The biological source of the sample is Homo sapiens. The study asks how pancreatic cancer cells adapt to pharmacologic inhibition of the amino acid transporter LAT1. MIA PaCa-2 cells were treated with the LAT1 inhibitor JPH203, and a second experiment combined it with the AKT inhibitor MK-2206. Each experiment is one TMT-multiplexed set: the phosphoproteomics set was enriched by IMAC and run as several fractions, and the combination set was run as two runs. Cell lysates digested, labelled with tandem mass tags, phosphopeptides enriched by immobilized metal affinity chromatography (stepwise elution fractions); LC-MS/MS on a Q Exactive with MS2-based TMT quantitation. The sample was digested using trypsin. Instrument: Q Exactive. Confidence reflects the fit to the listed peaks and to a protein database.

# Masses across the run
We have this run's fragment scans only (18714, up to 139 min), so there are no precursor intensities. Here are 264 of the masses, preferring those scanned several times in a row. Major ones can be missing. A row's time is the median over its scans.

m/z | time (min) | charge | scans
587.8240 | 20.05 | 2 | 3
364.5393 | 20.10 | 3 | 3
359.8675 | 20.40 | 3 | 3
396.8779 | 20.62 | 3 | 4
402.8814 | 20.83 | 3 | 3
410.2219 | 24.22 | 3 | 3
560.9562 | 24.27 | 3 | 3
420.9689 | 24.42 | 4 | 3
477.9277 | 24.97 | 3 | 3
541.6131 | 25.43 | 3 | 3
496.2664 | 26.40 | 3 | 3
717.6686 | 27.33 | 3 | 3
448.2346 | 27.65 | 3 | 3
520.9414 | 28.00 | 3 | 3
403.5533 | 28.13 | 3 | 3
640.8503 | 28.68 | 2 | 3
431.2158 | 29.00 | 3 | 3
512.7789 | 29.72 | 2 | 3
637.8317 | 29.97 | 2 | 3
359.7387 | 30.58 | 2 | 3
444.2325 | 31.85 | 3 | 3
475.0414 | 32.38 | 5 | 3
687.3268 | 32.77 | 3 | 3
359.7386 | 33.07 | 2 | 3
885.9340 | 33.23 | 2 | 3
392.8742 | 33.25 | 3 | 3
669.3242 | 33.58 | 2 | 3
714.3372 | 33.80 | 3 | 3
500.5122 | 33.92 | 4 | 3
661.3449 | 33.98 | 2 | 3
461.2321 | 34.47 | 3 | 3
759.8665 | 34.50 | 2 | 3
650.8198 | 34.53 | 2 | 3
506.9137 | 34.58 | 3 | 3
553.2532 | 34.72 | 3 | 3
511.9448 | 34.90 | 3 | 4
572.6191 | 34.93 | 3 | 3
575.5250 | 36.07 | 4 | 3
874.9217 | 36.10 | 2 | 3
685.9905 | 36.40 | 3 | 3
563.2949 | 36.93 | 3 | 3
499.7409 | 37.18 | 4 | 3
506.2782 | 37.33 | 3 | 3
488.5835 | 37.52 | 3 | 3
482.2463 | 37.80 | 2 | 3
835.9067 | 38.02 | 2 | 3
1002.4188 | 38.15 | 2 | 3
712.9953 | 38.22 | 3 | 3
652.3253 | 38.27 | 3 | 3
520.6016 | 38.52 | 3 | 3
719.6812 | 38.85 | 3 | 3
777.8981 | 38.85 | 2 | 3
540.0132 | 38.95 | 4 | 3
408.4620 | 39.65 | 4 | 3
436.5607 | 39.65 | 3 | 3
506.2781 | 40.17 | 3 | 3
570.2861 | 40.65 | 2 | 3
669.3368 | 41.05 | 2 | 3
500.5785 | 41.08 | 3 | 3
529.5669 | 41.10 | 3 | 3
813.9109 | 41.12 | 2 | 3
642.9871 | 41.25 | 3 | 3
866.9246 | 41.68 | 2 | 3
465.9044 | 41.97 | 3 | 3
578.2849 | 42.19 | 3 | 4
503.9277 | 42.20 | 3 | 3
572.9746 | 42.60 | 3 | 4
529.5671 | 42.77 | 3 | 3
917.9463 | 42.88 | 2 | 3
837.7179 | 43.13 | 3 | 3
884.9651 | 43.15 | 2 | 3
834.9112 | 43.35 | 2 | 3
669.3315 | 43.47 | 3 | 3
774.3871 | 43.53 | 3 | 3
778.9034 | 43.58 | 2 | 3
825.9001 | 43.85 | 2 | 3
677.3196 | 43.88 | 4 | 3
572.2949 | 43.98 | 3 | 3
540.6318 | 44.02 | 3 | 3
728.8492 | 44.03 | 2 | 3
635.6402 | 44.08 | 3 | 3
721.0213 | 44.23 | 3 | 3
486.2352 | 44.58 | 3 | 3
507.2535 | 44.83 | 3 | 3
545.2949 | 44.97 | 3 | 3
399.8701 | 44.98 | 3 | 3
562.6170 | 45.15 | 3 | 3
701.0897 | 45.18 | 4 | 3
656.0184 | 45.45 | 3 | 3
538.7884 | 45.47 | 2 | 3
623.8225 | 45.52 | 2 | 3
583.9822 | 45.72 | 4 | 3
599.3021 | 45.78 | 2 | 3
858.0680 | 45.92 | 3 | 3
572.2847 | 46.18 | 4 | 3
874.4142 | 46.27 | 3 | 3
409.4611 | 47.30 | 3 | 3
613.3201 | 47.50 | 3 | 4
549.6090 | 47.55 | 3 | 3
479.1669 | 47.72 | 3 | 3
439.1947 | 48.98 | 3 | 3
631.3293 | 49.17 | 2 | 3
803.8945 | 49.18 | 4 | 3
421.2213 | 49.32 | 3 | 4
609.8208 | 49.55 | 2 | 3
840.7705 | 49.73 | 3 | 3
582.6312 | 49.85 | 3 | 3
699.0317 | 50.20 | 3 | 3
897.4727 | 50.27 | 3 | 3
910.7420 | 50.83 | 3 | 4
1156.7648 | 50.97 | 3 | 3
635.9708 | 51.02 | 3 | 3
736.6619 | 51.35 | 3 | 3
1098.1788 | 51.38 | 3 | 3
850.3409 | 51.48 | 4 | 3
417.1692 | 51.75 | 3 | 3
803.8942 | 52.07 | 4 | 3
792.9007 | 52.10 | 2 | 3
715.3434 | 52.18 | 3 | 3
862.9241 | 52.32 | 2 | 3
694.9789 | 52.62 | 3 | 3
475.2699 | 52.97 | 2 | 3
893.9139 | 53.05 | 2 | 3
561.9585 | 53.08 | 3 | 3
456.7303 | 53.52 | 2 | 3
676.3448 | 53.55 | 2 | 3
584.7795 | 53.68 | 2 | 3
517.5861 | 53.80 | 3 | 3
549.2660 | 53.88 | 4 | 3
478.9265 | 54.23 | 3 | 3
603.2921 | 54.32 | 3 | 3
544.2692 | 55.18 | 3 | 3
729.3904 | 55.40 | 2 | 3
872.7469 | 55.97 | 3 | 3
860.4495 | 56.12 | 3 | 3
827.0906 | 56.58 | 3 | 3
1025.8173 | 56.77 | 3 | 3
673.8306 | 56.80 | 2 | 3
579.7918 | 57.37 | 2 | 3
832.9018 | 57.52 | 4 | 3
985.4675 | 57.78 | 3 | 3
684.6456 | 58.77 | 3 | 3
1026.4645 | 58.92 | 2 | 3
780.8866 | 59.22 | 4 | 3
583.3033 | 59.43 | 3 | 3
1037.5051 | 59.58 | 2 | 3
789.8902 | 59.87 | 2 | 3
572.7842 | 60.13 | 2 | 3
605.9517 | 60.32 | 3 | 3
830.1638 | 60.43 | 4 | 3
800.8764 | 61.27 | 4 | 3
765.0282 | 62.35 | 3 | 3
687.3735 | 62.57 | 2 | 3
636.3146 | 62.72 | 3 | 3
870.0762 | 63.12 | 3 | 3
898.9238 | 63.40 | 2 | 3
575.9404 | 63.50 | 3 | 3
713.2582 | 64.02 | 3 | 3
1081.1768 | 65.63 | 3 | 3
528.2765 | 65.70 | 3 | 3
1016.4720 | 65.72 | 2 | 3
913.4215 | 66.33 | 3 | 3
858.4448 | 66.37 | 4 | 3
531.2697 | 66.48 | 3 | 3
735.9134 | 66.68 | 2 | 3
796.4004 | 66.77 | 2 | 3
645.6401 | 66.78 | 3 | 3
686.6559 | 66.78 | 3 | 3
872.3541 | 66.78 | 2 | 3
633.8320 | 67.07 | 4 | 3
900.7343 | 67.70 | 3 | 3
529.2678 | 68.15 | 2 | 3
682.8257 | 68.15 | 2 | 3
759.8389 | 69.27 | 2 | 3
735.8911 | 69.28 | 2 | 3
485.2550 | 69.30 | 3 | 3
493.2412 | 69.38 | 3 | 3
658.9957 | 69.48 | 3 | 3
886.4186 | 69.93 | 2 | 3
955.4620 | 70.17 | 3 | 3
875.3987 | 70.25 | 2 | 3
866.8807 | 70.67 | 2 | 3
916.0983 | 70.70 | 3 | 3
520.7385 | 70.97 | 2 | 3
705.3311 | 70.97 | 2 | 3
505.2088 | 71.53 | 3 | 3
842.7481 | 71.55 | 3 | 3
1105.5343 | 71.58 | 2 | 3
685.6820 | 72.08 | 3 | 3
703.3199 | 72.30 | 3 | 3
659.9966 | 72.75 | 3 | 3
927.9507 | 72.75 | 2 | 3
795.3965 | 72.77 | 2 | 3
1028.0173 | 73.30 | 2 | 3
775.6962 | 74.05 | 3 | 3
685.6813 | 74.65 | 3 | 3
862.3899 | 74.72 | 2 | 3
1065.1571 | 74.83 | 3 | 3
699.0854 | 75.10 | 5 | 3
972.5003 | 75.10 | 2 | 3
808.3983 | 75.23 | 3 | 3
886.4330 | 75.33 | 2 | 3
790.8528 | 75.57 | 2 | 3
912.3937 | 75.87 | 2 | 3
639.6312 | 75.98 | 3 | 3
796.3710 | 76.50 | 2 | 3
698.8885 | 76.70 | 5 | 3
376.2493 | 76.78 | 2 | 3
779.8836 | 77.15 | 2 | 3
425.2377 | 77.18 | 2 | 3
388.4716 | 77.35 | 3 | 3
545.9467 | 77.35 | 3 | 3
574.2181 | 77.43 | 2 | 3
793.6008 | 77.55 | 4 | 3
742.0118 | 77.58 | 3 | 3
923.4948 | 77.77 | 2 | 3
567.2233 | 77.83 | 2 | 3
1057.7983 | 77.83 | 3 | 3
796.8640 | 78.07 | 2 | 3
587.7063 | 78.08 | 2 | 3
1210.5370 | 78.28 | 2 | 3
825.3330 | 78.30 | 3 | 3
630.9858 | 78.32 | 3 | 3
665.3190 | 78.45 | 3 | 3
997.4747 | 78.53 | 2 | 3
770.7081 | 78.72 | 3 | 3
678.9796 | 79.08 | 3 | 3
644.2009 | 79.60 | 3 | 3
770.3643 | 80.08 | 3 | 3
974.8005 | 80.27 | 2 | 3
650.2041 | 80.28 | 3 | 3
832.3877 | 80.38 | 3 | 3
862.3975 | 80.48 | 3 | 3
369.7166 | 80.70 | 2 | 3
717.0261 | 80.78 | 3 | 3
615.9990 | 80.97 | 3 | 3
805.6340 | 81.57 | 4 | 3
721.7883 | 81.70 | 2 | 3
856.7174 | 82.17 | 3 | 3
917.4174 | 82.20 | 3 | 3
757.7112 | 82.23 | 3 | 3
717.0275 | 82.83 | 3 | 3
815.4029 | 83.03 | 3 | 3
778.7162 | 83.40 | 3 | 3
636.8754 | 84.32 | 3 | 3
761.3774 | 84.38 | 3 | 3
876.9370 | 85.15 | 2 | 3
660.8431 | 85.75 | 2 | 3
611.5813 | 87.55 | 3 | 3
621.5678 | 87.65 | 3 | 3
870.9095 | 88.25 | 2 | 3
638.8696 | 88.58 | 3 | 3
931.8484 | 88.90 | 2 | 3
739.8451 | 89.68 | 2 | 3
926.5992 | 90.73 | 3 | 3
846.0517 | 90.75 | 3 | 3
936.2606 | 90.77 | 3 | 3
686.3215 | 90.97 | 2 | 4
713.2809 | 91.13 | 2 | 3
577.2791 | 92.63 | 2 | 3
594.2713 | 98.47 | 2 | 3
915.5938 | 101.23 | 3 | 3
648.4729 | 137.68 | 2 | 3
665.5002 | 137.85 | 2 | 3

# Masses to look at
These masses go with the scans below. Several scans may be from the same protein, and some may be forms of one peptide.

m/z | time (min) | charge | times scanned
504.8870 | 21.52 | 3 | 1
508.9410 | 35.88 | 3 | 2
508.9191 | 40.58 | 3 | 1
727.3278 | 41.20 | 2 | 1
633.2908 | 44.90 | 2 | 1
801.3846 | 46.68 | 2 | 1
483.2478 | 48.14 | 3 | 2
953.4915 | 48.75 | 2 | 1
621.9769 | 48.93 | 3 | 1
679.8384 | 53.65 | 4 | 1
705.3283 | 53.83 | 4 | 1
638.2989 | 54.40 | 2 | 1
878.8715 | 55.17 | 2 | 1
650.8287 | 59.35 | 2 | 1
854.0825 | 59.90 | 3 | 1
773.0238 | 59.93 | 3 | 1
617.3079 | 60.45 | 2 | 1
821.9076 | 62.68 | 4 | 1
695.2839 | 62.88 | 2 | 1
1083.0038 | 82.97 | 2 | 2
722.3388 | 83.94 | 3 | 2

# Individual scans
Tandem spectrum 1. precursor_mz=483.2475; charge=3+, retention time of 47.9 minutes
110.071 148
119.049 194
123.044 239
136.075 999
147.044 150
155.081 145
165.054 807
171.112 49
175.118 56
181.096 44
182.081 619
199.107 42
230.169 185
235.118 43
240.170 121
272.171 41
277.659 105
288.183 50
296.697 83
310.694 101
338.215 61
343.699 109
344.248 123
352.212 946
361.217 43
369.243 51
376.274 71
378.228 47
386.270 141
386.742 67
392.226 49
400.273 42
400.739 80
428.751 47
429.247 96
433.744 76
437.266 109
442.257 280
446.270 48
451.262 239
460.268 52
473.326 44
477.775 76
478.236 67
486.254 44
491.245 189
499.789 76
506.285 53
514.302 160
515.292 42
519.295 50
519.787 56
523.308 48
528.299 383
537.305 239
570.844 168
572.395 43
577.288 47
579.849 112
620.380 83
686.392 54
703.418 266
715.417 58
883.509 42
Fragment annotation: immonium Y = 136.075 | b4-H3PO4²⁺ = 352.212 | y1 = 182.081 | b8-H3PO4²⁺ = 528.299 | b4-H3PO4 = 703.418 | b6-H3PO4²⁺ = 451.262 | b6-H2O²⁺ = 491.245 | tag ion = 230.169 | immonium H = 110.071 | int. PG = 155.081 | b1 = 386.270 | b3²⁺ = 310.694 | b3 = 620.380 | b5-H3PO4²⁺ = 400.739 | b7-H3PO4²⁺ = 499.789 | int. GI = 171.112 | b8²⁺ = 577.288 | int. PT-H2O = 181.096 | int. PH = 235.118 | int. PT = 199.107
Top candidate: [+229.1629]-RPHT[+79.9663]PTPGIY
Confidence: 0.98
Source protein: Transformer-2 protein homolog beta (TRA2B, P62995)

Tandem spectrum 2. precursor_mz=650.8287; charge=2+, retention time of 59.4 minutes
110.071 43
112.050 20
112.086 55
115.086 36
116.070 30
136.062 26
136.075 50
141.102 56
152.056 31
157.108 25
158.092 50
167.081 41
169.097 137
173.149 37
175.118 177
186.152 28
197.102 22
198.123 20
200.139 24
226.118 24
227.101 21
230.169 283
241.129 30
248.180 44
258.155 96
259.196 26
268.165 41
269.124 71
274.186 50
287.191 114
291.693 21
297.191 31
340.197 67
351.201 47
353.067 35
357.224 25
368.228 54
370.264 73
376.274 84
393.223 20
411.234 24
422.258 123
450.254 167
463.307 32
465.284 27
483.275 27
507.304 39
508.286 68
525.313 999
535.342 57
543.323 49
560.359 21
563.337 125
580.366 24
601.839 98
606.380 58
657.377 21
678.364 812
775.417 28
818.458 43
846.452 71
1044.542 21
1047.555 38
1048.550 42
Fragment annotation: y5-H3PO4 = 525.313 | b4 = 678.364 | tag ion = 230.169 | y1 = 175.118 | b2 = 450.254 | int. PA = 169.097 | b3 = 563.337 | a2 = 422.258 | b1 = 287.191 | parent-H3PO4²⁺ = 601.839 | y2-H3PO4 = 258.155 | b6 = 846.452 | a3 = 535.342 | int. PA-CO = 141.102 | immonium R-NH3 = 112.086 | immonium Y = 136.075 | y1-NH3 = 158.092 | a6 = 818.458 | int. PAV = 268.165 | b5 = 775.417 | a1 = 259.196 | y3-H3PO4 = 357.224 | y1-H2O = 157.108
Top candidate: [+229.1629]-GYLDPAVT[+79.9663]R
Confidence: 0.99
Source protein: Formin-like protein 2 (FMNL2, Q96PY5)

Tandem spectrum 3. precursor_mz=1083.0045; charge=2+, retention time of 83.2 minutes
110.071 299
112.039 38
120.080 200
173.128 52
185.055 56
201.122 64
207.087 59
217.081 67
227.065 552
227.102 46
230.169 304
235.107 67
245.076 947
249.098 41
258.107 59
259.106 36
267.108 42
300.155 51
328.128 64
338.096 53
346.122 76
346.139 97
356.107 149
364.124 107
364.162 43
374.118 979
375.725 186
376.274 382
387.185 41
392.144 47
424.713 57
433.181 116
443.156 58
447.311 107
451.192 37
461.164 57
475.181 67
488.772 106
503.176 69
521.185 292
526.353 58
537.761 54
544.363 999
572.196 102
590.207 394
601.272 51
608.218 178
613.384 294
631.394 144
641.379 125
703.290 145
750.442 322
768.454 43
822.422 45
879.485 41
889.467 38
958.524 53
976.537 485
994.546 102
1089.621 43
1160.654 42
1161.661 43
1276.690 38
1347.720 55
Fragment annotation: y3 = 544.363 | b3 = 374.118 | b2 = 245.076 | b2-H2O = 227.065 | y7-H3PO4 = 976.537 | b5-H2O = 590.207 | y1 = 376.274 | y5-H3PO4 = 750.442 | tag ion = 230.169 | immonium H = 110.071 | y4-H3PO4 = 613.384 | b4 = 521.185 | immonium F = 120.080 | b5 = 608.218 | b3-H2O = 356.107 | b6-H2O = 703.290 | y2 = 447.311 | a3 = 346.122 | b4-H2O = 503.176 | a2 = 217.081 | int. FS = 235.107 | int. SL = 201.122 | int. ADA = 258.107 | y3-H2O = 526.353 | int. SL-CO = 173.128 | int. LAD = 300.155 | int. DEF = 392.144 | int. PE = 227.102 | y8-H3PO4 = 1089.621 | int. PEH = 364.162 | y9-H3PO4 iso1 = 1161.661 | y9-H3PO4 = 1160.654 | int. EH = 267.108 | int. EH-H2O = 249.098 | int. SLAD = 387.185 | y6-H3PO4 = 879.485
Top candidate: [+42.0106]-SDEFSLADALPEHS[+79.9663]PAK[+229.1629]
Confidence: 0.99
Source protein: MAPK-interacting and spindle-stabilizing protein-like (MAPK1IP1L, Q8NDC0)

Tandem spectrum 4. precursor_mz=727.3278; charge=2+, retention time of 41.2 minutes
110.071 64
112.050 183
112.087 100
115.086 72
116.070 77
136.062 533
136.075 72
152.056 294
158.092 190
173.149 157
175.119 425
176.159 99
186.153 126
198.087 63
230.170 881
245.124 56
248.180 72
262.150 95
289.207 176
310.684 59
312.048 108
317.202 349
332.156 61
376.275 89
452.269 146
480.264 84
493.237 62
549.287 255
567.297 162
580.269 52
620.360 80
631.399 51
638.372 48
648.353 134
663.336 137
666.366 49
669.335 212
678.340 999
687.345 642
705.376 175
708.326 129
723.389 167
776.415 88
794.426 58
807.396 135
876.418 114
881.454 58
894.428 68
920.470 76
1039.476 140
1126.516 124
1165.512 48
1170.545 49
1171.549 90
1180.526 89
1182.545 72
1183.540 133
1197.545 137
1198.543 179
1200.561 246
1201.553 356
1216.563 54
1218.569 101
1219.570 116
Fragment annotation: parent-H3PO4²⁺ = 678.340 | tag ion = 230.170 | y1 = 175.119 | b1 = 317.202 | b3-H3PO4 = 549.287 | y1-NH3 = 158.092 | a1 = 289.207 | b5-H3PO4 = 705.376 | a2 = 452.269 | y11-H3PO4 = 1039.476 | y9 = 807.396 | b4-H3PO4 = 648.353 | y8 = 708.326 | y10-H3PO4 = 876.418 | immonium R-NH3 = 112.087 | y2 = 262.150 | b6-H3PO4 = 776.415 | b2 = 480.264 | b8-H3PO4 = 920.470 | immonium Y = 136.075 | y5 = 493.237 | y3-NH3 = 332.156 | y2-NH3 = 245.124 | y6 = 580.269
Top candidate: [+229.1629]-SYS[+79.9663]VGASGSSSR
Confidence: 0.95
Source protein: Cleavage and polyadenylation specificity factor subunit 7 (CPSF7, Q8N684)

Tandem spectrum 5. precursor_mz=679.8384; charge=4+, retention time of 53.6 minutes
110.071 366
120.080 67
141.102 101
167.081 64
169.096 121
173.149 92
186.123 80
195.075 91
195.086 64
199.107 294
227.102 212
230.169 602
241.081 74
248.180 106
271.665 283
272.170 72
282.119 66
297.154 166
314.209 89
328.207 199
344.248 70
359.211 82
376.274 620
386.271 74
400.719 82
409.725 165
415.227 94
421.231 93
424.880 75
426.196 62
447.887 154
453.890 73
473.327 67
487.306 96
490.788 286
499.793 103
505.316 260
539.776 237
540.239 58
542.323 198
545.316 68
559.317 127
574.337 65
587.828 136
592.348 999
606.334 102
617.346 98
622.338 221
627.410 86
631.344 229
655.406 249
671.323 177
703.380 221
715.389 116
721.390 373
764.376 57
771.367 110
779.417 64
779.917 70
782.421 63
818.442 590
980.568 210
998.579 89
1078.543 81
Fragment annotation: y3 = 592.348 | y1 = 376.274 | tag ion = 230.169 | y5 = 818.442 | y4 = 721.390 | immonium H = 110.071 | int. PE-CO = 199.107 | b7-H3PO4²⁺ = 490.788 | b3-H3PO4²⁺ = 271.665 | y2 = 505.316 | b4-H3PO4 = 655.406 | b7²⁺ = 539.776 | b10-H3PO4²⁺ = 631.344 | y4-H2O = 703.380 | int. PE = 227.102 | b7-H3PO4 = 980.568 | b4-H3PO4²⁺ = 328.207 | b3-H3PO4 = 542.323 | b10-H2O²⁺ = 671.323 | int. PAQ = 297.154 | y5²⁺ = 409.725 | b9-H3PO4²⁺ = 587.828 | b8-H3PO4²⁺ = 559.317 | int. PA = 169.096 | b12-H3PO4²⁺ = 715.389 | int. PA-CO = 141.102 | y2-H2O = 487.306 | y5-H2O²⁺ = 400.719 | b7 = 1078.543 | b9³⁺ = 424.880 | b1 = 386.271 | b10³⁺ = 453.890 | b13-H3PO4²⁺ iso1 = 779.917 | int. HGS = 282.119 | y3-H2O = 574.337 | int. HG = 195.086 | b13-H3PO4²⁺ = 779.417 | int. PAQE = 426.196 | int. PAQEN = 540.239 | b12²⁺ = 764.376
Top candidate: [+229.1629]-RSS[+79.9663]LPLDHGSPAQENPESEK[+229.1629]
Confidence: 0.70
Runners-up: [+229.1629]-RS[+79.9663]SLPLDHGSPAQENPESEK[+229.1629] (0.30)
The site of the modification is ambiguous.
Source protein: DENN domain-containing protein 4C (DENND4C, Q5VZ89)

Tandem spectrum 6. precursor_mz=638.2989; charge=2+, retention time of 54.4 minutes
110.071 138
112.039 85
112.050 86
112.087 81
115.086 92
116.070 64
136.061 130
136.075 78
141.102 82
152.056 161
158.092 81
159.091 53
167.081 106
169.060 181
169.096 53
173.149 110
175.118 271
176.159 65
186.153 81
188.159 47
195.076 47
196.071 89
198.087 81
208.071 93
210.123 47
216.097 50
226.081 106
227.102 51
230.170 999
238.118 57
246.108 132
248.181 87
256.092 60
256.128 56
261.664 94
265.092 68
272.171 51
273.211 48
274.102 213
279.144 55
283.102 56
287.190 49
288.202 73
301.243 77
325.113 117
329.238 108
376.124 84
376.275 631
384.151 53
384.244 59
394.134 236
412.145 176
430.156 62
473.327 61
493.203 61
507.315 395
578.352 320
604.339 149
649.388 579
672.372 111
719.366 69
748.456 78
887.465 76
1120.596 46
Fragment annotation: tag ion = 230.170 | y1 = 376.275 | y4 = 649.388 | y2 = 507.315 | y3 = 578.352 | b3 = 274.102 | b2-H2O = 169.060 | a3 = 246.108 | y5 = 748.456 | b5-H3PO4 = 430.156 | b3-H2O = 256.092
Top candidate: [+42.0106]-SGSS[+79.9663]SVAAMK[+229.1629]
Confidence: 0.60
Runners-up: [+42.0106]-SGSSS[+79.9663]VAAMK[+229.1629] (0.30); [+42.0106]-S[+79.9663]GSSSVAAMK[+229.1629] (0.05)
The site of the modification is ambiguous.
Source protein: Guanine nucleotide-binding protein G(I)/G(S)/G(O) subunit gamma-5 (GNG5, P63218)
Likely co-fragmented peptide: [+229.1629]-VIDDTNITR, charge 2, m/z 638.36; its peaks: y1 = 175.118 | y5 = 604.339 | b4 = 672.372 | y6 = 719.366 | b6 = 887.465

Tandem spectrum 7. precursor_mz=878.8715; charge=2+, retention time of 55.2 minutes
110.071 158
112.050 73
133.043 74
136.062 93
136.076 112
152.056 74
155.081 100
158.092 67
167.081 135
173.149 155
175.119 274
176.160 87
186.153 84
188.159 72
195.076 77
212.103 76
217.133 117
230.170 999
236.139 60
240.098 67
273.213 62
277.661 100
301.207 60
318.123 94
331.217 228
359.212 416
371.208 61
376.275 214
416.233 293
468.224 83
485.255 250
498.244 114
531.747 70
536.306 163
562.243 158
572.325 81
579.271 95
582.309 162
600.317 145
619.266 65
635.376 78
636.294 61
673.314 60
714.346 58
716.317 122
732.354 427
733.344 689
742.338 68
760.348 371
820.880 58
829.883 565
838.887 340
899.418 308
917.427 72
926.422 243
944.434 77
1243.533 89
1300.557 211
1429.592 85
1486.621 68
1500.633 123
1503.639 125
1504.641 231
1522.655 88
Fragment annotation: tag ion = 230.170 | y6 = 733.344 | parent-H3PO4²⁺ = 829.883 | a5 = 732.354 | b1 = 359.212 | b5 = 760.348 | y8-H3PO4 = 899.418 | b2 = 416.233 | y1 = 175.119 | b7-H3PO4 = 926.422 | a1 = 331.217 | y12-H3PO4 = 1300.557 | b4-H2O = 582.309 | y4-NH3 = 562.243 | b4 = 600.317 | y6-NH3 = 716.317 | int. GP = 155.081 | y4 = 579.271 | y2-NH3 = 318.123 | y11-H3PO4 = 1243.533 | a4 = 572.325 | immonium C(cam) = 133.043 | b5-H2O = 742.338 | y1-NH3 = 158.092 | y5-NH3 = 619.266 | y5 = 636.294
Top candidate: [+229.1629]-EGPSC[+57.0215]PS[+79.9663]PGPFC[+57.0215]R
Confidence: 0.99
Source protein: C2 domain-containing protein 3 (C2CD3, Q4AC94)

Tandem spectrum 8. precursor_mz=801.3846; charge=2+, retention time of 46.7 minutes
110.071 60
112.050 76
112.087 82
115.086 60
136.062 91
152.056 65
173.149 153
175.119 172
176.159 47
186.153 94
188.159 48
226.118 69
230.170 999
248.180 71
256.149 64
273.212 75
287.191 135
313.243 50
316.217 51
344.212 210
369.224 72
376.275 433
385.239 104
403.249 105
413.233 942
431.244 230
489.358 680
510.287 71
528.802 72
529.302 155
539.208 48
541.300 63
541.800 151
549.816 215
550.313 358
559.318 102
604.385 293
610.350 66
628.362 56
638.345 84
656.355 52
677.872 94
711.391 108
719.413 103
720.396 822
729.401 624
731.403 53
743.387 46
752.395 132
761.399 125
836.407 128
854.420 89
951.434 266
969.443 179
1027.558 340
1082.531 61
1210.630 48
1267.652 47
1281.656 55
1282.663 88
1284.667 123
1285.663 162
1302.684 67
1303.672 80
Fragment annotation: tag ion = 230.170 | b3-H3PO4 = 413.233 | y2 = 489.358 | y1 = 376.275 | y7-CH4SO = 1027.558 | y3 = 604.385 | b2 = 344.212 | b1 = 287.191 | parent-H3PO4²⁺ = 752.395 | y4 = 719.413 | b5-H3PO4 = 638.345 | b4-H3PO4 = 510.287 | a2 = 316.217
Top candidate: [+229.1629]-GGS[+79.9663]PQM[+15.9949]DDIK[+229.1629]
Confidence: 0.99
Source protein: Translation initiation factor eIF2B subunit epsilon (EIF2B5, Q13144)

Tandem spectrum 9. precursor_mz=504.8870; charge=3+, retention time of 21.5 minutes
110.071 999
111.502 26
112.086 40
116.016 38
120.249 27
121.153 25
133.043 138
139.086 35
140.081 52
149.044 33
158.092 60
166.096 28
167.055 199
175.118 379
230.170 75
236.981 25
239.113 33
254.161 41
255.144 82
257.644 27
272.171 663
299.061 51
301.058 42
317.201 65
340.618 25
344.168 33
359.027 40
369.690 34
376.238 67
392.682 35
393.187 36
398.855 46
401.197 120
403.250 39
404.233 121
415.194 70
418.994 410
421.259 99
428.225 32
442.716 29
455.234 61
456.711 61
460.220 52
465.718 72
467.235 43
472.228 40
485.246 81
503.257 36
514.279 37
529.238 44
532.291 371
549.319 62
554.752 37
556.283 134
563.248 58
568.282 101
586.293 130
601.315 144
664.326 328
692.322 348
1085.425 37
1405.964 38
Fragment annotation: immonium H = 110.071 | y2 = 272.171 | y1 = 175.118 | b3 = 532.291 | b4 = 692.322 | a4 = 664.326 | immonium C(cam) = 133.043 | y6-H3PO4 = 586.293 | b2 = 404.233 | y2-NH3 = 255.144 | y5-H3PO4 = 485.246 | tag ion = 230.170 | b6²⁺ = 465.718 | b5²⁺ = 415.194 | a2 = 376.238 | b1 = 317.201 | b6-H2O²⁺ = 456.711 | y1-NH3 = 158.092 | y2-H2O = 254.161 | parent-H3PO4³⁺ = 472.228 | immonium R-NH3 = 112.086 | b3-H2O = 514.279 | int. HT = 239.113 | y4-H3PO4 = 428.225
Top candidate: [+229.1629]-SSQC[+57.0215]HTGSS[+79.9663]PR
Confidence: 0.85
Runners-up: [+229.1629]-SSQC[+57.0215]HT[+79.9663]GSSPR (0.10); [+229.1629]-SSQC[+57.0215]HTGS[+79.9663]SPR (0.05)
The site of the modification is ambiguous.
Source protein: NF-kappa-B-repressing factor (NKRF, O15226)

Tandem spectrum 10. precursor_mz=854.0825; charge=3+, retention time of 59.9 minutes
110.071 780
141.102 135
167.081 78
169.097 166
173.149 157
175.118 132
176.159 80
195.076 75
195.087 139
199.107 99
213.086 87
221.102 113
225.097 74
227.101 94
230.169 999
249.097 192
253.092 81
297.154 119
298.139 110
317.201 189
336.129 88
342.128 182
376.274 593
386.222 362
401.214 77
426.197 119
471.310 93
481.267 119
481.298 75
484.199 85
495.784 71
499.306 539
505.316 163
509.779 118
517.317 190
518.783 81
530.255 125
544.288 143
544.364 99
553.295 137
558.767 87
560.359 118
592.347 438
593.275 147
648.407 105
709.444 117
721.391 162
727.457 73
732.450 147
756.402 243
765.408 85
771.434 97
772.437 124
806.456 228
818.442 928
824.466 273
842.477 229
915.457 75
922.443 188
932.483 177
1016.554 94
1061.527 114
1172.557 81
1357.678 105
Fragment annotation: tag ion = 230.169 | y5 = 818.442 | immonium H = 110.071 | y1 = 376.274 | b3-H3PO4 = 499.306 | y3 = 592.347 | b2-H3PO4 = 386.222 | b6-H3PO4 = 824.466 | b1 = 317.201 | b6 = 922.443 | y6 = 932.483 | int. PA = 169.097 | y2 = 505.316 | y4 = 721.391 | b9-H2O²⁺ = 593.275 | int. HG = 195.087 | b9-H3PO4²⁺ = 553.295 | int. PA-CO = 141.102 | b7²⁺ = 530.255 | int. PAQ = 297.154 | int. PAQE = 426.197 | b7-H3PO4²⁺ = 481.267 | b8-H3PO4²⁺ = 509.779 | b5-H3PO4 = 709.444 | y7 = 1061.527 | y10 = 1357.678 | int. PE-CO = 199.107 | int. PE = 227.101 | b8²⁺ = 558.767 | b2 = 484.199 | int. DH = 253.092 | y8-NH3 = 1172.557 | y5-NH3²⁺ = 401.214 | y6-NH3 = 915.457 | int. DH-CO = 225.097
Top candidate: [+229.1629]-SS[+79.9663]LPLDHGSPAQENPESEK[+229.1629]
Confidence: 0.95
Source protein: DENN domain-containing protein 4C (DENND4C, Q5VZ89)

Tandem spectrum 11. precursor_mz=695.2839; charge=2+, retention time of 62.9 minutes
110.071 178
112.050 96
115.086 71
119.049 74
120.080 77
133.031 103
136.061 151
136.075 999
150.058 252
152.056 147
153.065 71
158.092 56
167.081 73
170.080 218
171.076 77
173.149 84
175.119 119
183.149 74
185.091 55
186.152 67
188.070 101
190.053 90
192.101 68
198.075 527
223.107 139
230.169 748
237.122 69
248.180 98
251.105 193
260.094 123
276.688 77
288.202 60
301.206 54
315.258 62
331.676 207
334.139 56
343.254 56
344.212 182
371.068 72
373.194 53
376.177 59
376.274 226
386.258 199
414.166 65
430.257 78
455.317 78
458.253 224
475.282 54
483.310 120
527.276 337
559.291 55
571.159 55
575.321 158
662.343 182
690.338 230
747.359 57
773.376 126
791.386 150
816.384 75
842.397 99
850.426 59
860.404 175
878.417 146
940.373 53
Fragment annotation: immonium Y = 136.075 | tag ion = 230.169 | b3-H3PO4 = 527.276 | y1 = 150.058 | b4-H3PO4 = 690.338 | b2 = 458.253 | y2 = 251.105 | b1 = 344.212 | b5-H3PO4 = 791.386 | b6-H3PO4 = 878.417 | a2 = 430.257 | y3 = 414.166
Top candidate: [+229.1629]-NNS[+79.9663]YTSYTM
Confidence: 0.90
Source protein: Sodium-dependent phosphate transporter 1 (SLC20A1, Q8WUM9)

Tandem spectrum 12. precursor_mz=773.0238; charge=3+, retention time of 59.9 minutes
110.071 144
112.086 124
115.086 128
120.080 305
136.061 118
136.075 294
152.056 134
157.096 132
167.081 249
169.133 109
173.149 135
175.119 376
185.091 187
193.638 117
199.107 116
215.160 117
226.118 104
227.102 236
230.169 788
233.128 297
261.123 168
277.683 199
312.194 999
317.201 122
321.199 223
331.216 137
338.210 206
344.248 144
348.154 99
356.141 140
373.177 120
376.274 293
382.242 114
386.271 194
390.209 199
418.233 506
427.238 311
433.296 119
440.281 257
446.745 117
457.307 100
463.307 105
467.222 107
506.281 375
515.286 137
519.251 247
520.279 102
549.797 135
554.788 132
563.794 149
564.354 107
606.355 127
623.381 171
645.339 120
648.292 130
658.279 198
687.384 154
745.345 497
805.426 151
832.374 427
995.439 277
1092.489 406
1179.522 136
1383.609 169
Fragment annotation: no ion series assigned
Top candidate: unidentified

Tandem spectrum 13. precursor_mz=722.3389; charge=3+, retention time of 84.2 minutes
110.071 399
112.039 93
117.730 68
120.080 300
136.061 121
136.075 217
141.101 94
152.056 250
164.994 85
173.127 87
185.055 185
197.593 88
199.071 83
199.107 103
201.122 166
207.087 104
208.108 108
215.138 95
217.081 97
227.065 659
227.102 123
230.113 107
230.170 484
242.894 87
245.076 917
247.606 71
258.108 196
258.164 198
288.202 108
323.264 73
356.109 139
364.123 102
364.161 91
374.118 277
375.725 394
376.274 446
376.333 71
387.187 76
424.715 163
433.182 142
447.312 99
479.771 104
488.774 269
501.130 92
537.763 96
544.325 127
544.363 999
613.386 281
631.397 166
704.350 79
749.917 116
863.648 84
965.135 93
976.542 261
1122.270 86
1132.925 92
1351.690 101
Same neutral mass as scan 3, in a different charge state. Shared peaks include scan 3's b2, b3, y1, y2 and y3.
Fragment annotation: y3 = 544.363 | b2 = 245.076 | b2-H2O = 227.065 | tag ion = 230.170 | y1 = 376.274 | immonium H = 110.071 | y5-H3PO4²⁺ = 375.725 | immonium F = 120.080 | y4-H3PO4 = 613.386 | b3 = 374.118 | y7-H3PO4²⁺ = 488.774 | y7-H3PO4 = 976.542 | int. ADA = 258.108 | int. SL = 201.122 | y5²⁺ = 424.715 | b3-H2O = 356.109 | int. PE = 227.102 | int. PE-CO = 199.107 | y2 = 447.312 | a2 = 217.081 | y7²⁺ = 537.763 | int. PEH = 364.161 | int. SL-CO = 173.127 | int. SLAD = 387.187
Top candidate: [+42.0106]-SDEFSLADALPEHS[+79.9663]PAK[+229.1629]
Confidence: 0.99
Source protein: MAPK-interacting and spindle-stabilizing protein-like (MAPK1IP1L, Q8NDC0)

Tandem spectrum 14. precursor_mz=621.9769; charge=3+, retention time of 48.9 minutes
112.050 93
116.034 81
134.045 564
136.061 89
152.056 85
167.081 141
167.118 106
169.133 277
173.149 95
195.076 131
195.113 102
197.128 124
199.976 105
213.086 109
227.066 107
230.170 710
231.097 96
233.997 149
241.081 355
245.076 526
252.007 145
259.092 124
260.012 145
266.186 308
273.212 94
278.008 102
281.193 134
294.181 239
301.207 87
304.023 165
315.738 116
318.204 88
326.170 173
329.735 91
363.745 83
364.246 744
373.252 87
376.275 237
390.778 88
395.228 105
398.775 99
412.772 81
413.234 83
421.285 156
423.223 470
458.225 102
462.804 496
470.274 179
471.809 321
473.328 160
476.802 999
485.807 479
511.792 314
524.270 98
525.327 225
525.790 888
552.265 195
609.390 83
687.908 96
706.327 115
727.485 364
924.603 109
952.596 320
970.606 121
Fragment annotation: b5-H3PO4²⁺ = 476.802 | b5²⁺ = 525.790 | b3-H3PO4²⁺ = 364.246 | tag ion = 230.170 | y1 = 134.045 | y2-H2O = 245.076 | int. PPVE = 423.223 | b3-H3PO4 = 727.485 | b5-H3PO4 = 952.596 | int. PPV = 294.181 | b6-H3PO4²⁺ = 525.327 | int. PPVEE = 552.265 | int. PVE = 326.170 | b9-H3PO4²⁺ = 687.908 | a1 = 273.212 | b2²⁺ = 329.735 | b1 = 301.207 | b3²⁺ = 413.234 | b4-H3PO4²⁺ = 412.772 | y1-H2O = 116.034
Top candidate: [+229.1629]-AK[+229.1629]S[+79.9663]PQPPVEEED
Confidence: 0.99
Source protein: Heterogeneous nuclear ribonucleoprotein U (HNRNPU, Q00839)

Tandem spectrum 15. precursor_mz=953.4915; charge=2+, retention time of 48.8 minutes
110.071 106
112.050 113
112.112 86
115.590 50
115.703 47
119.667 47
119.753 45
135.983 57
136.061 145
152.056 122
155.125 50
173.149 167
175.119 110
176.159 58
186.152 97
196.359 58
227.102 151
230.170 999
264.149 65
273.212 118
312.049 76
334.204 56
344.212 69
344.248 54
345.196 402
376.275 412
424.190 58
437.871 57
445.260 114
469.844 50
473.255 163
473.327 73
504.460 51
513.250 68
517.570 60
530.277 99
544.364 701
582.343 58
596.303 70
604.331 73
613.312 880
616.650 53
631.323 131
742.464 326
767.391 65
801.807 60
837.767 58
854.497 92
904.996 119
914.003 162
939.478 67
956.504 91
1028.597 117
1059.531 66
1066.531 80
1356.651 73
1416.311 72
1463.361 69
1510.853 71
Fragment annotation: tag ion = 230.170 | b4-H3PO4 = 613.312 | y3 = 544.364 | y1 = 376.275 | b1 = 345.196 | y5 = 742.464 | b2 = 473.255 | int. PE = 227.102 | a2 = 445.260 | b3 = 530.277 | b8-H3PO4 = 1066.531 | b3-NH3 = 513.250
Top candidate: [+229.1629]-DQGT[+79.9663]PEVQPTPAK[+229.1629]
Confidence: 0.95
Source protein: ATP-dependent DNA helicase Q5 (RECQL5, O94762)

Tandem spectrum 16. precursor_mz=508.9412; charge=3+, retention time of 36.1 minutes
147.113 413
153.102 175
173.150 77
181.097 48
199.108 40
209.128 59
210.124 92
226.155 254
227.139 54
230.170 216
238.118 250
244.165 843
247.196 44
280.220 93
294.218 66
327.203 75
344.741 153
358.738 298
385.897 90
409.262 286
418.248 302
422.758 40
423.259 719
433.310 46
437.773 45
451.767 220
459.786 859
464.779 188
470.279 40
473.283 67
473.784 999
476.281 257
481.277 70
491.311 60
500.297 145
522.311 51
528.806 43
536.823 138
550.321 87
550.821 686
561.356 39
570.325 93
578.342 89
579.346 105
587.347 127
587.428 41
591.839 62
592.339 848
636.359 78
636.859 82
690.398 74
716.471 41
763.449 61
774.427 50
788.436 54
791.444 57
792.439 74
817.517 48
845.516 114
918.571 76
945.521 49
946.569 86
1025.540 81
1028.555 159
Fragment annotation: b2²⁺ = 358.738 | b3²⁺ = 409.262 | tag ion = 230.170 | b5-H2O²⁺ = 500.297 | b1²⁺ = 294.218 | y3²⁺ = 181.097 | b3 = 817.517 | b1 = 587.428 | b2 = 716.471
Top candidate: [+229.1629]-K[+229.1629]ETAEM[+15.9949]ADR
Confidence: 0.85
Source protein: Ras-associated and pleckstrin homology domains-containing protein 1 (RAPH1, Q70E73)

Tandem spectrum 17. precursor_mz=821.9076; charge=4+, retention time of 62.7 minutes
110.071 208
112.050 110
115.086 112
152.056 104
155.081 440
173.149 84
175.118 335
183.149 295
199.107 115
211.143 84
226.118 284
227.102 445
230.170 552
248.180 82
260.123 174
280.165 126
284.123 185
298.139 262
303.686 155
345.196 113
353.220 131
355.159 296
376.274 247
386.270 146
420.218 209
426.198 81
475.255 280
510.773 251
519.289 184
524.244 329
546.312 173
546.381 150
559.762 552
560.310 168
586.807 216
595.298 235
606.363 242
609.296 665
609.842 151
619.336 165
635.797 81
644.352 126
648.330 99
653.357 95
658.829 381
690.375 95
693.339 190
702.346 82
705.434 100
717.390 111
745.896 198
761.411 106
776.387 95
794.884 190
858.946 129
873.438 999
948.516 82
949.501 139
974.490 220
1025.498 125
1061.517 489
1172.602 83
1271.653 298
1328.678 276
Fragment annotation: y8 = 873.438 | b8²⁺ = 609.296 | tag ion = 230.170 | b7²⁺ = 559.762 | y10 = 1061.517 | int. PE = 227.102 | int. GP = 155.081 | b9²⁺ = 658.829 | y1 = 175.118 | b6²⁺ = 524.244 | y12 = 1271.653 | int. PQE = 355.159 | int. PL-CO = 183.149 | int. PQ = 226.118 | b6-H3PO4²⁺ = 475.255 | y13 = 1328.678 | int. PEA = 298.139 | b7-H3PO4²⁺ = 510.773 | b3-H3PO4 = 606.363 | y9 = 974.490 | y4 = 420.218 | immonium H = 110.071 | b12-H3PO4²⁺ = 745.896 | b10-H2O²⁺ = 693.339 | b12²⁺ = 794.884 | int. GPE = 284.123 | y5 = 519.289 | b8-H3PO4²⁺ = 560.310 | b3-H3PO4²⁺ = 303.686 | b9-H3PO4²⁺ = 609.842 | b1 = 386.270 | b6-H3PO4 = 949.501 | b4-H3PO4²⁺ = 353.220 | b14-H3PO4²⁺ = 858.946 | int. TP = 199.107 | b11-H3PO4²⁺ = 717.390 | b4-H3PO4 = 705.434 | y6 = 648.330 | y7 = 776.387 | b10-H3PO4²⁺ = 653.357 | int. PL = 211.143 | b10²⁺ = 702.346 | int. PEAAG = 426.198
Top candidate: [+229.1629]-RHT[+79.9663]VEDAVVSQGPEAAGPLSTPQEVSASR
Confidence: 0.99
Source protein: Ankyrin repeat domain-containing protein 27 (ANKRD27, Q96NW4)

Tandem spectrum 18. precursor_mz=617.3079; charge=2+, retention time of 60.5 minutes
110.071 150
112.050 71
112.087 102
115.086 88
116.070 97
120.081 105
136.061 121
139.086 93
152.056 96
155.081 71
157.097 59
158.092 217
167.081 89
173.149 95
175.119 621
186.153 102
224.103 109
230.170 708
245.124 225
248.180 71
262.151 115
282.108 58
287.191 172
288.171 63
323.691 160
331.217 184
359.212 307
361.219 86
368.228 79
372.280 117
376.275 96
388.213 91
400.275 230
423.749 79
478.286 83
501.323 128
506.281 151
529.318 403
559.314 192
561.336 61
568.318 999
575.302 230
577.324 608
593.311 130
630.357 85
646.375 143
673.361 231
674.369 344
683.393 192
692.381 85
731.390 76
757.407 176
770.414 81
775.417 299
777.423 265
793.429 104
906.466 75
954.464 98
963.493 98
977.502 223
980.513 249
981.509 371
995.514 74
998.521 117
Fragment annotation: parent-H3PO4²⁺ = 568.318 | tag ion = 230.170 | y1 = 175.119 | b4-H2O = 674.369 | b1 = 359.212 | b5-H3PO4 = 775.417 | y7-H3PO4 = 777.423 | b3-H2O = 575.302 | y2-NH3 = 245.124 | y1-NH3 = 158.092 | a1 = 331.217 | b2 = 506.281 | b3 = 593.311 | y2 = 262.151 | immonium F = 120.081 | immonium R-NH3 = 112.087 | y3 = 361.219 | b4 = 692.381 | y6-H3PO4 = 630.357 | a2 = 478.286
Top candidate: [+229.1629]-EFSVT[+79.9663]VSR
Confidence: 0.80
Runners-up: [+229.1629]-EFS[+79.9663]VTVSR (0.20)
The site of the modification is ambiguous.
Source protein: Cytospin-B (SPECC1, Q5M775)

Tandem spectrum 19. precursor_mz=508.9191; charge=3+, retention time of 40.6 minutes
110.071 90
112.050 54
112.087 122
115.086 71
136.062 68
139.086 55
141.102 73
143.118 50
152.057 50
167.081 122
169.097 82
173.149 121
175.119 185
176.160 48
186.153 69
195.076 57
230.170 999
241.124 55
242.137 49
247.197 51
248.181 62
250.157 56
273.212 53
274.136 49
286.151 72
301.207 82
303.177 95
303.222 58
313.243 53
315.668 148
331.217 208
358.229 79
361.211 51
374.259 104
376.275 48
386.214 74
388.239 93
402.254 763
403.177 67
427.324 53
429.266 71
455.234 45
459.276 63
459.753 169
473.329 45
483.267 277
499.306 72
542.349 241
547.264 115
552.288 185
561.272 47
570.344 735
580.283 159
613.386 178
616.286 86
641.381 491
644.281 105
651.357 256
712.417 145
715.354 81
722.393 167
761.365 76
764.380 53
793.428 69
Fragment annotation: tag ion = 230.170 | b2 = 402.254 | b4 = 570.344 | b5 = 641.381 | y4-CH4SO = 483.267 | a4 = 542.349 | b1 = 331.217 | y1 = 175.119 | a5 = 613.386 | b6 = 712.417 | immonium R-NH3 = 112.087 | y4 = 547.264 | a2 = 374.259 | y2 = 303.177 | y5-H3PO4 = 616.286 | y6-H3PO4 = 715.354 | y3-CH4SO = 386.214 | b3 = 499.306 | y2-NH3 = 286.151 | a1 = 303.222 | y4-CH4SO²⁺ = 242.137 | y4²⁺ = 274.136
Top candidate: [+229.1629]-TAPAAAVS[+79.9663]PM[+15.9949]QR
Confidence: 0.99
Source protein: Cytospin-B (SPECC1, Q5M775)

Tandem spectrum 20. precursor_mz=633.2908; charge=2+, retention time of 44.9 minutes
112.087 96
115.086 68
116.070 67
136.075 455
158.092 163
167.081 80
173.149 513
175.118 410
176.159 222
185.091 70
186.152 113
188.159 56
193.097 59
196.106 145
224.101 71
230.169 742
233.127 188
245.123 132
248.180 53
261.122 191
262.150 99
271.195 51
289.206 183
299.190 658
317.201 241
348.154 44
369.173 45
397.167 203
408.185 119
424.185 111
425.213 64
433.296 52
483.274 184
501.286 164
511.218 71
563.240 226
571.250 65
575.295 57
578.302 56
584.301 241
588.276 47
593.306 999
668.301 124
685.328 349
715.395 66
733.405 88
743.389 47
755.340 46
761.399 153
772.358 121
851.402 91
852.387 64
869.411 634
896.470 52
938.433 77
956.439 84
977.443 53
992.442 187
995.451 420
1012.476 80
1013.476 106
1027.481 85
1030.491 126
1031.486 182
Fragment annotation: tag ion = 230.169 | y7 = 869.411 | immonium Y = 136.075 | y1 = 175.118 | y5 = 685.328 | parent-H3PO4²⁺ = 584.301 | b3-H2O = 563.240 | b1 = 397.167 | b3-H3PO4 = 483.274 | y1-NH3 = 158.092 | y2-NH3 = 245.123 | y5-NH3 = 668.301 | y6 = 772.358 | y3-NH3 = 408.185 | int. PYY = 424.185 | y2 = 262.150 | immonium R-NH3 = 112.087 | y7-H2O = 851.402 | int. SPYY = 511.218 | y4-NH3 = 571.250 | y3 = 425.213 | y7-NH3 = 852.387 | y4 = 588.276 | b5-H3PO4 = 743.389 | y6-NH3 = 755.340 | a1 = 369.173 | int. SPY = 348.154
Top candidate: [+229.1629]-S[+79.9663]PSPYYSR
Confidence: 0.99
Source protein: Transformer-2 protein homolog beta (TRA2B, P62995) (or a close relative)

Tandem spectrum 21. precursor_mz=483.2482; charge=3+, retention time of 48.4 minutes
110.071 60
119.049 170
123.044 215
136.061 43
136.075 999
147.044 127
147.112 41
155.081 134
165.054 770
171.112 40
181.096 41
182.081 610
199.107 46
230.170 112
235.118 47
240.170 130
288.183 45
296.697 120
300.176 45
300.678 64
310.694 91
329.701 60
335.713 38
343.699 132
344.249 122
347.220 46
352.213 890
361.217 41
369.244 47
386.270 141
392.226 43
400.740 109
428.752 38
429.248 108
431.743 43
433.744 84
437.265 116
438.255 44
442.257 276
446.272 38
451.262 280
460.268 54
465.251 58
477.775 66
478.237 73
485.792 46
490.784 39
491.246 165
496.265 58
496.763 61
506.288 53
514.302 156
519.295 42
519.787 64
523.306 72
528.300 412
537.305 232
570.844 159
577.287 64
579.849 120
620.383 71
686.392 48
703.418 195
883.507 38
The same precursor as scan 1. Shared peaks include scan 1's b1, b3, b3²⁺, b8²⁺ and y1.
Fragment annotation: immonium Y = 136.075 | b4-H3PO4²⁺ = 352.213 | y1 = 182.081 | b8-H3PO4²⁺ = 528.300 | b6-H3PO4²⁺ = 451.262 | b4-H3PO4 = 703.418 | b6-H2O²⁺ = 491.246 | b1 = 386.270 | int. PG = 155.081 | tag ion = 230.170 | b5-H3PO4²⁺ = 400.740 | b3²⁺ = 310.694 | b3 = 620.383 | b8²⁺ = 577.287 | immonium H = 110.071 | int. PH = 235.118 | int. PT = 199.107 | int. PT-H2O = 181.096 | int. GI = 171.112
Top candidate: [+229.1629]-RPHT[+79.9663]PTPGIY
Confidence: 0.90
Source protein: Transformer-2 protein homolog beta (TRA2B, P62995)

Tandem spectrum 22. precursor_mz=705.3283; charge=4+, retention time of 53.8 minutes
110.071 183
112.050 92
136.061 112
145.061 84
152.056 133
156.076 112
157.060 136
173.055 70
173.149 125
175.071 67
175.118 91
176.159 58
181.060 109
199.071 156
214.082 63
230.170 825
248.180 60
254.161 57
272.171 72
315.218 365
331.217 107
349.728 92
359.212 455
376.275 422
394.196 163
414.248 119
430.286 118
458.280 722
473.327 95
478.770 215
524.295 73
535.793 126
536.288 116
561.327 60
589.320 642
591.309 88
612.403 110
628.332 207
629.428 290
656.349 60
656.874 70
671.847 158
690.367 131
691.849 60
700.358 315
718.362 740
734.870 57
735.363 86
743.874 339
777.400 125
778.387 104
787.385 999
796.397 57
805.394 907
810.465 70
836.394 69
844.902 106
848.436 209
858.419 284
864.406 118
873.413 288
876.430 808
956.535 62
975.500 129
Fragment annotation: b5-H2O = 787.385 | b5 = 805.394 | tag ion = 230.170 | b6 = 876.430 | b4 = 718.362 | b2 = 458.280 | b3 = 589.320 | b1 = 359.212 | y1 = 376.275 | y3²⁺ = 315.218 | y12-H3PO4²⁺ = 743.874 | b4-H2O = 700.358 | y3 = 629.428 | b6-H2O = 858.419 | y6-H3PO4²⁺ = 478.770 | a6 = 848.436 | y9-H3PO4²⁺ = 628.332 | y10-H3PO4²⁺ = 671.847 | int. SS-H2O = 157.060 | a4 = 690.367 | b7 = 975.500 | y7-H3PO4²⁺ = 535.793 | a5 = 777.400 | y5-H3PO4²⁺ = 414.248 | a2 = 430.286 | y3-NH3 = 612.403 | a1 = 331.217 | y4-H3PO4²⁺ = 349.728 | int. SG = 145.061 | int. SS = 175.071 | y6-H3PO4 = 956.535 | a3 = 561.327 | int. PR = 254.161
Top candidate: [+229.1629]-EVMESAVGNSSGSGQNEES[+79.9663]PRK[+229.1629] selected as M+1
Confidence: 0.95
Source protein: F-box only protein 28 (FBXO28, Q9NVF7)

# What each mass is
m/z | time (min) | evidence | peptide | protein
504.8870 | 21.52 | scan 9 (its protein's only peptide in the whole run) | [+229.1629]-SSQC[+57.0215]HTGSS[+79.9663]PR (site uncertain) | NKRF (rests on one peptide)
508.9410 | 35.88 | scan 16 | [+229.1629]-K[+229.1629]ETAEM[+15.9949]ADR | RAPH1
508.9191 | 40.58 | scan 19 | [+229.1629]-TAPAAAVS[+79.9663]PM[+15.9949]QR | SPECC1
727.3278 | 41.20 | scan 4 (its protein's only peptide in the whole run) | [+229.1629]-SYS[+79.9663]VGASGSSSR | CPSF7 (rests on one peptide)
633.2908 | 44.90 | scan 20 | [+229.1629]-S[+79.9663]PSPYYSR | TRA2B (or a close relative)
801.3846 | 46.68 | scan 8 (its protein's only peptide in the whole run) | [+229.1629]-GGS[+79.9663]PQM[+15.9949]DDIK[+229.1629] | EIF2B5 (rests on one peptide)
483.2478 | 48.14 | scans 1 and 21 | [+229.1629]-RPHT[+79.9663]PTPGIY | TRA2B
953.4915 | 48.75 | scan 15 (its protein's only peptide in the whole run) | [+229.1629]-DQGT[+79.9663]PEVQPTPAK[+229.1629] | RECQL5 (rests on one peptide)
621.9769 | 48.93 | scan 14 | [+229.1629]-AK[+229.1629]S[+79.9663]PQPPVEEED | HNRNPU
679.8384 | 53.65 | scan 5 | [+229.1629]-RSS[+79.9663]LPLDHGSPAQENPESEK[+229.1629] (site uncertain) | DENND4C
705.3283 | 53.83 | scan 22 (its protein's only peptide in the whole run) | [+229.1629]-EVMESAVGNSSGSGQNEES[+79.9663]PRK[+229.1629] selected as M+1 | FBXO28 (rests on one peptide)
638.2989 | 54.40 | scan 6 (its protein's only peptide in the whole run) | [+42.0106]-SGSS[+79.9663]SVAAMK[+229.1629] (site uncertain) | GNG5 (rests on one peptide)
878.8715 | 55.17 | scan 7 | [+229.1629]-EGPSC[+57.0215]PS[+79.9663]PGPFC[+57.0215]R | C2CD3
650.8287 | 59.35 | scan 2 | [+229.1629]-GYLDPAVT[+79.9663]R | FMNL2
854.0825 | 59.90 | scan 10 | [+229.1629]-SS[+79.9663]LPLDHGSPAQENPESEK[+229.1629] | DENND4C
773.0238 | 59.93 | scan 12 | no label | -
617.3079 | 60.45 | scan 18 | [+229.1629]-EFSVT[+79.9663]VSR (site uncertain) | SPECC1
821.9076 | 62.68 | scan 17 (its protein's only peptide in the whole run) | [+229.1629]-RHT[+79.9663]VEDAVVSQGPEAAGPLSTPQEVSASR | ANKRD27 (rests on one peptide)
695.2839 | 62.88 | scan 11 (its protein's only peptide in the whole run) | [+229.1629]-NNS[+79.9663]YTSYTM | SLC20A1 (rests on one peptide)
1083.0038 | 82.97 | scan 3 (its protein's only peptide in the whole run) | [+42.0106]-SDEFSLADALPEHS[+79.9663]PAK[+229.1629] | MAPK1IP1L (rests on one peptide)
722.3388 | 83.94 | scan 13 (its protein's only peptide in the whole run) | [+42.0106]-SDEFSLADALPEHS[+79.9663]PAK[+229.1629] | MAPK1IP1L (rests on one peptide)

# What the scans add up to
- Scans 1, 20 and 21: 2 peptides of Transformer-2 protein homolog beta (TRA2B, P62995). These scans cover residues 198-207 and 264-271 of its 288 residues. 1 of the peptides could also come from a close relative.
- Scans 5 and 10: 2 peptides of DENN domain-containing protein 4C (DENND4C, Q5VZ89). These scans cover residues 1276-1295 of its 1909 residues.
- Scans 18 and 19: 2 peptides of Cytospin-B (SPECC1, Q5M775). These scans cover residues 110-117 and 856-867 of its 1068 residues.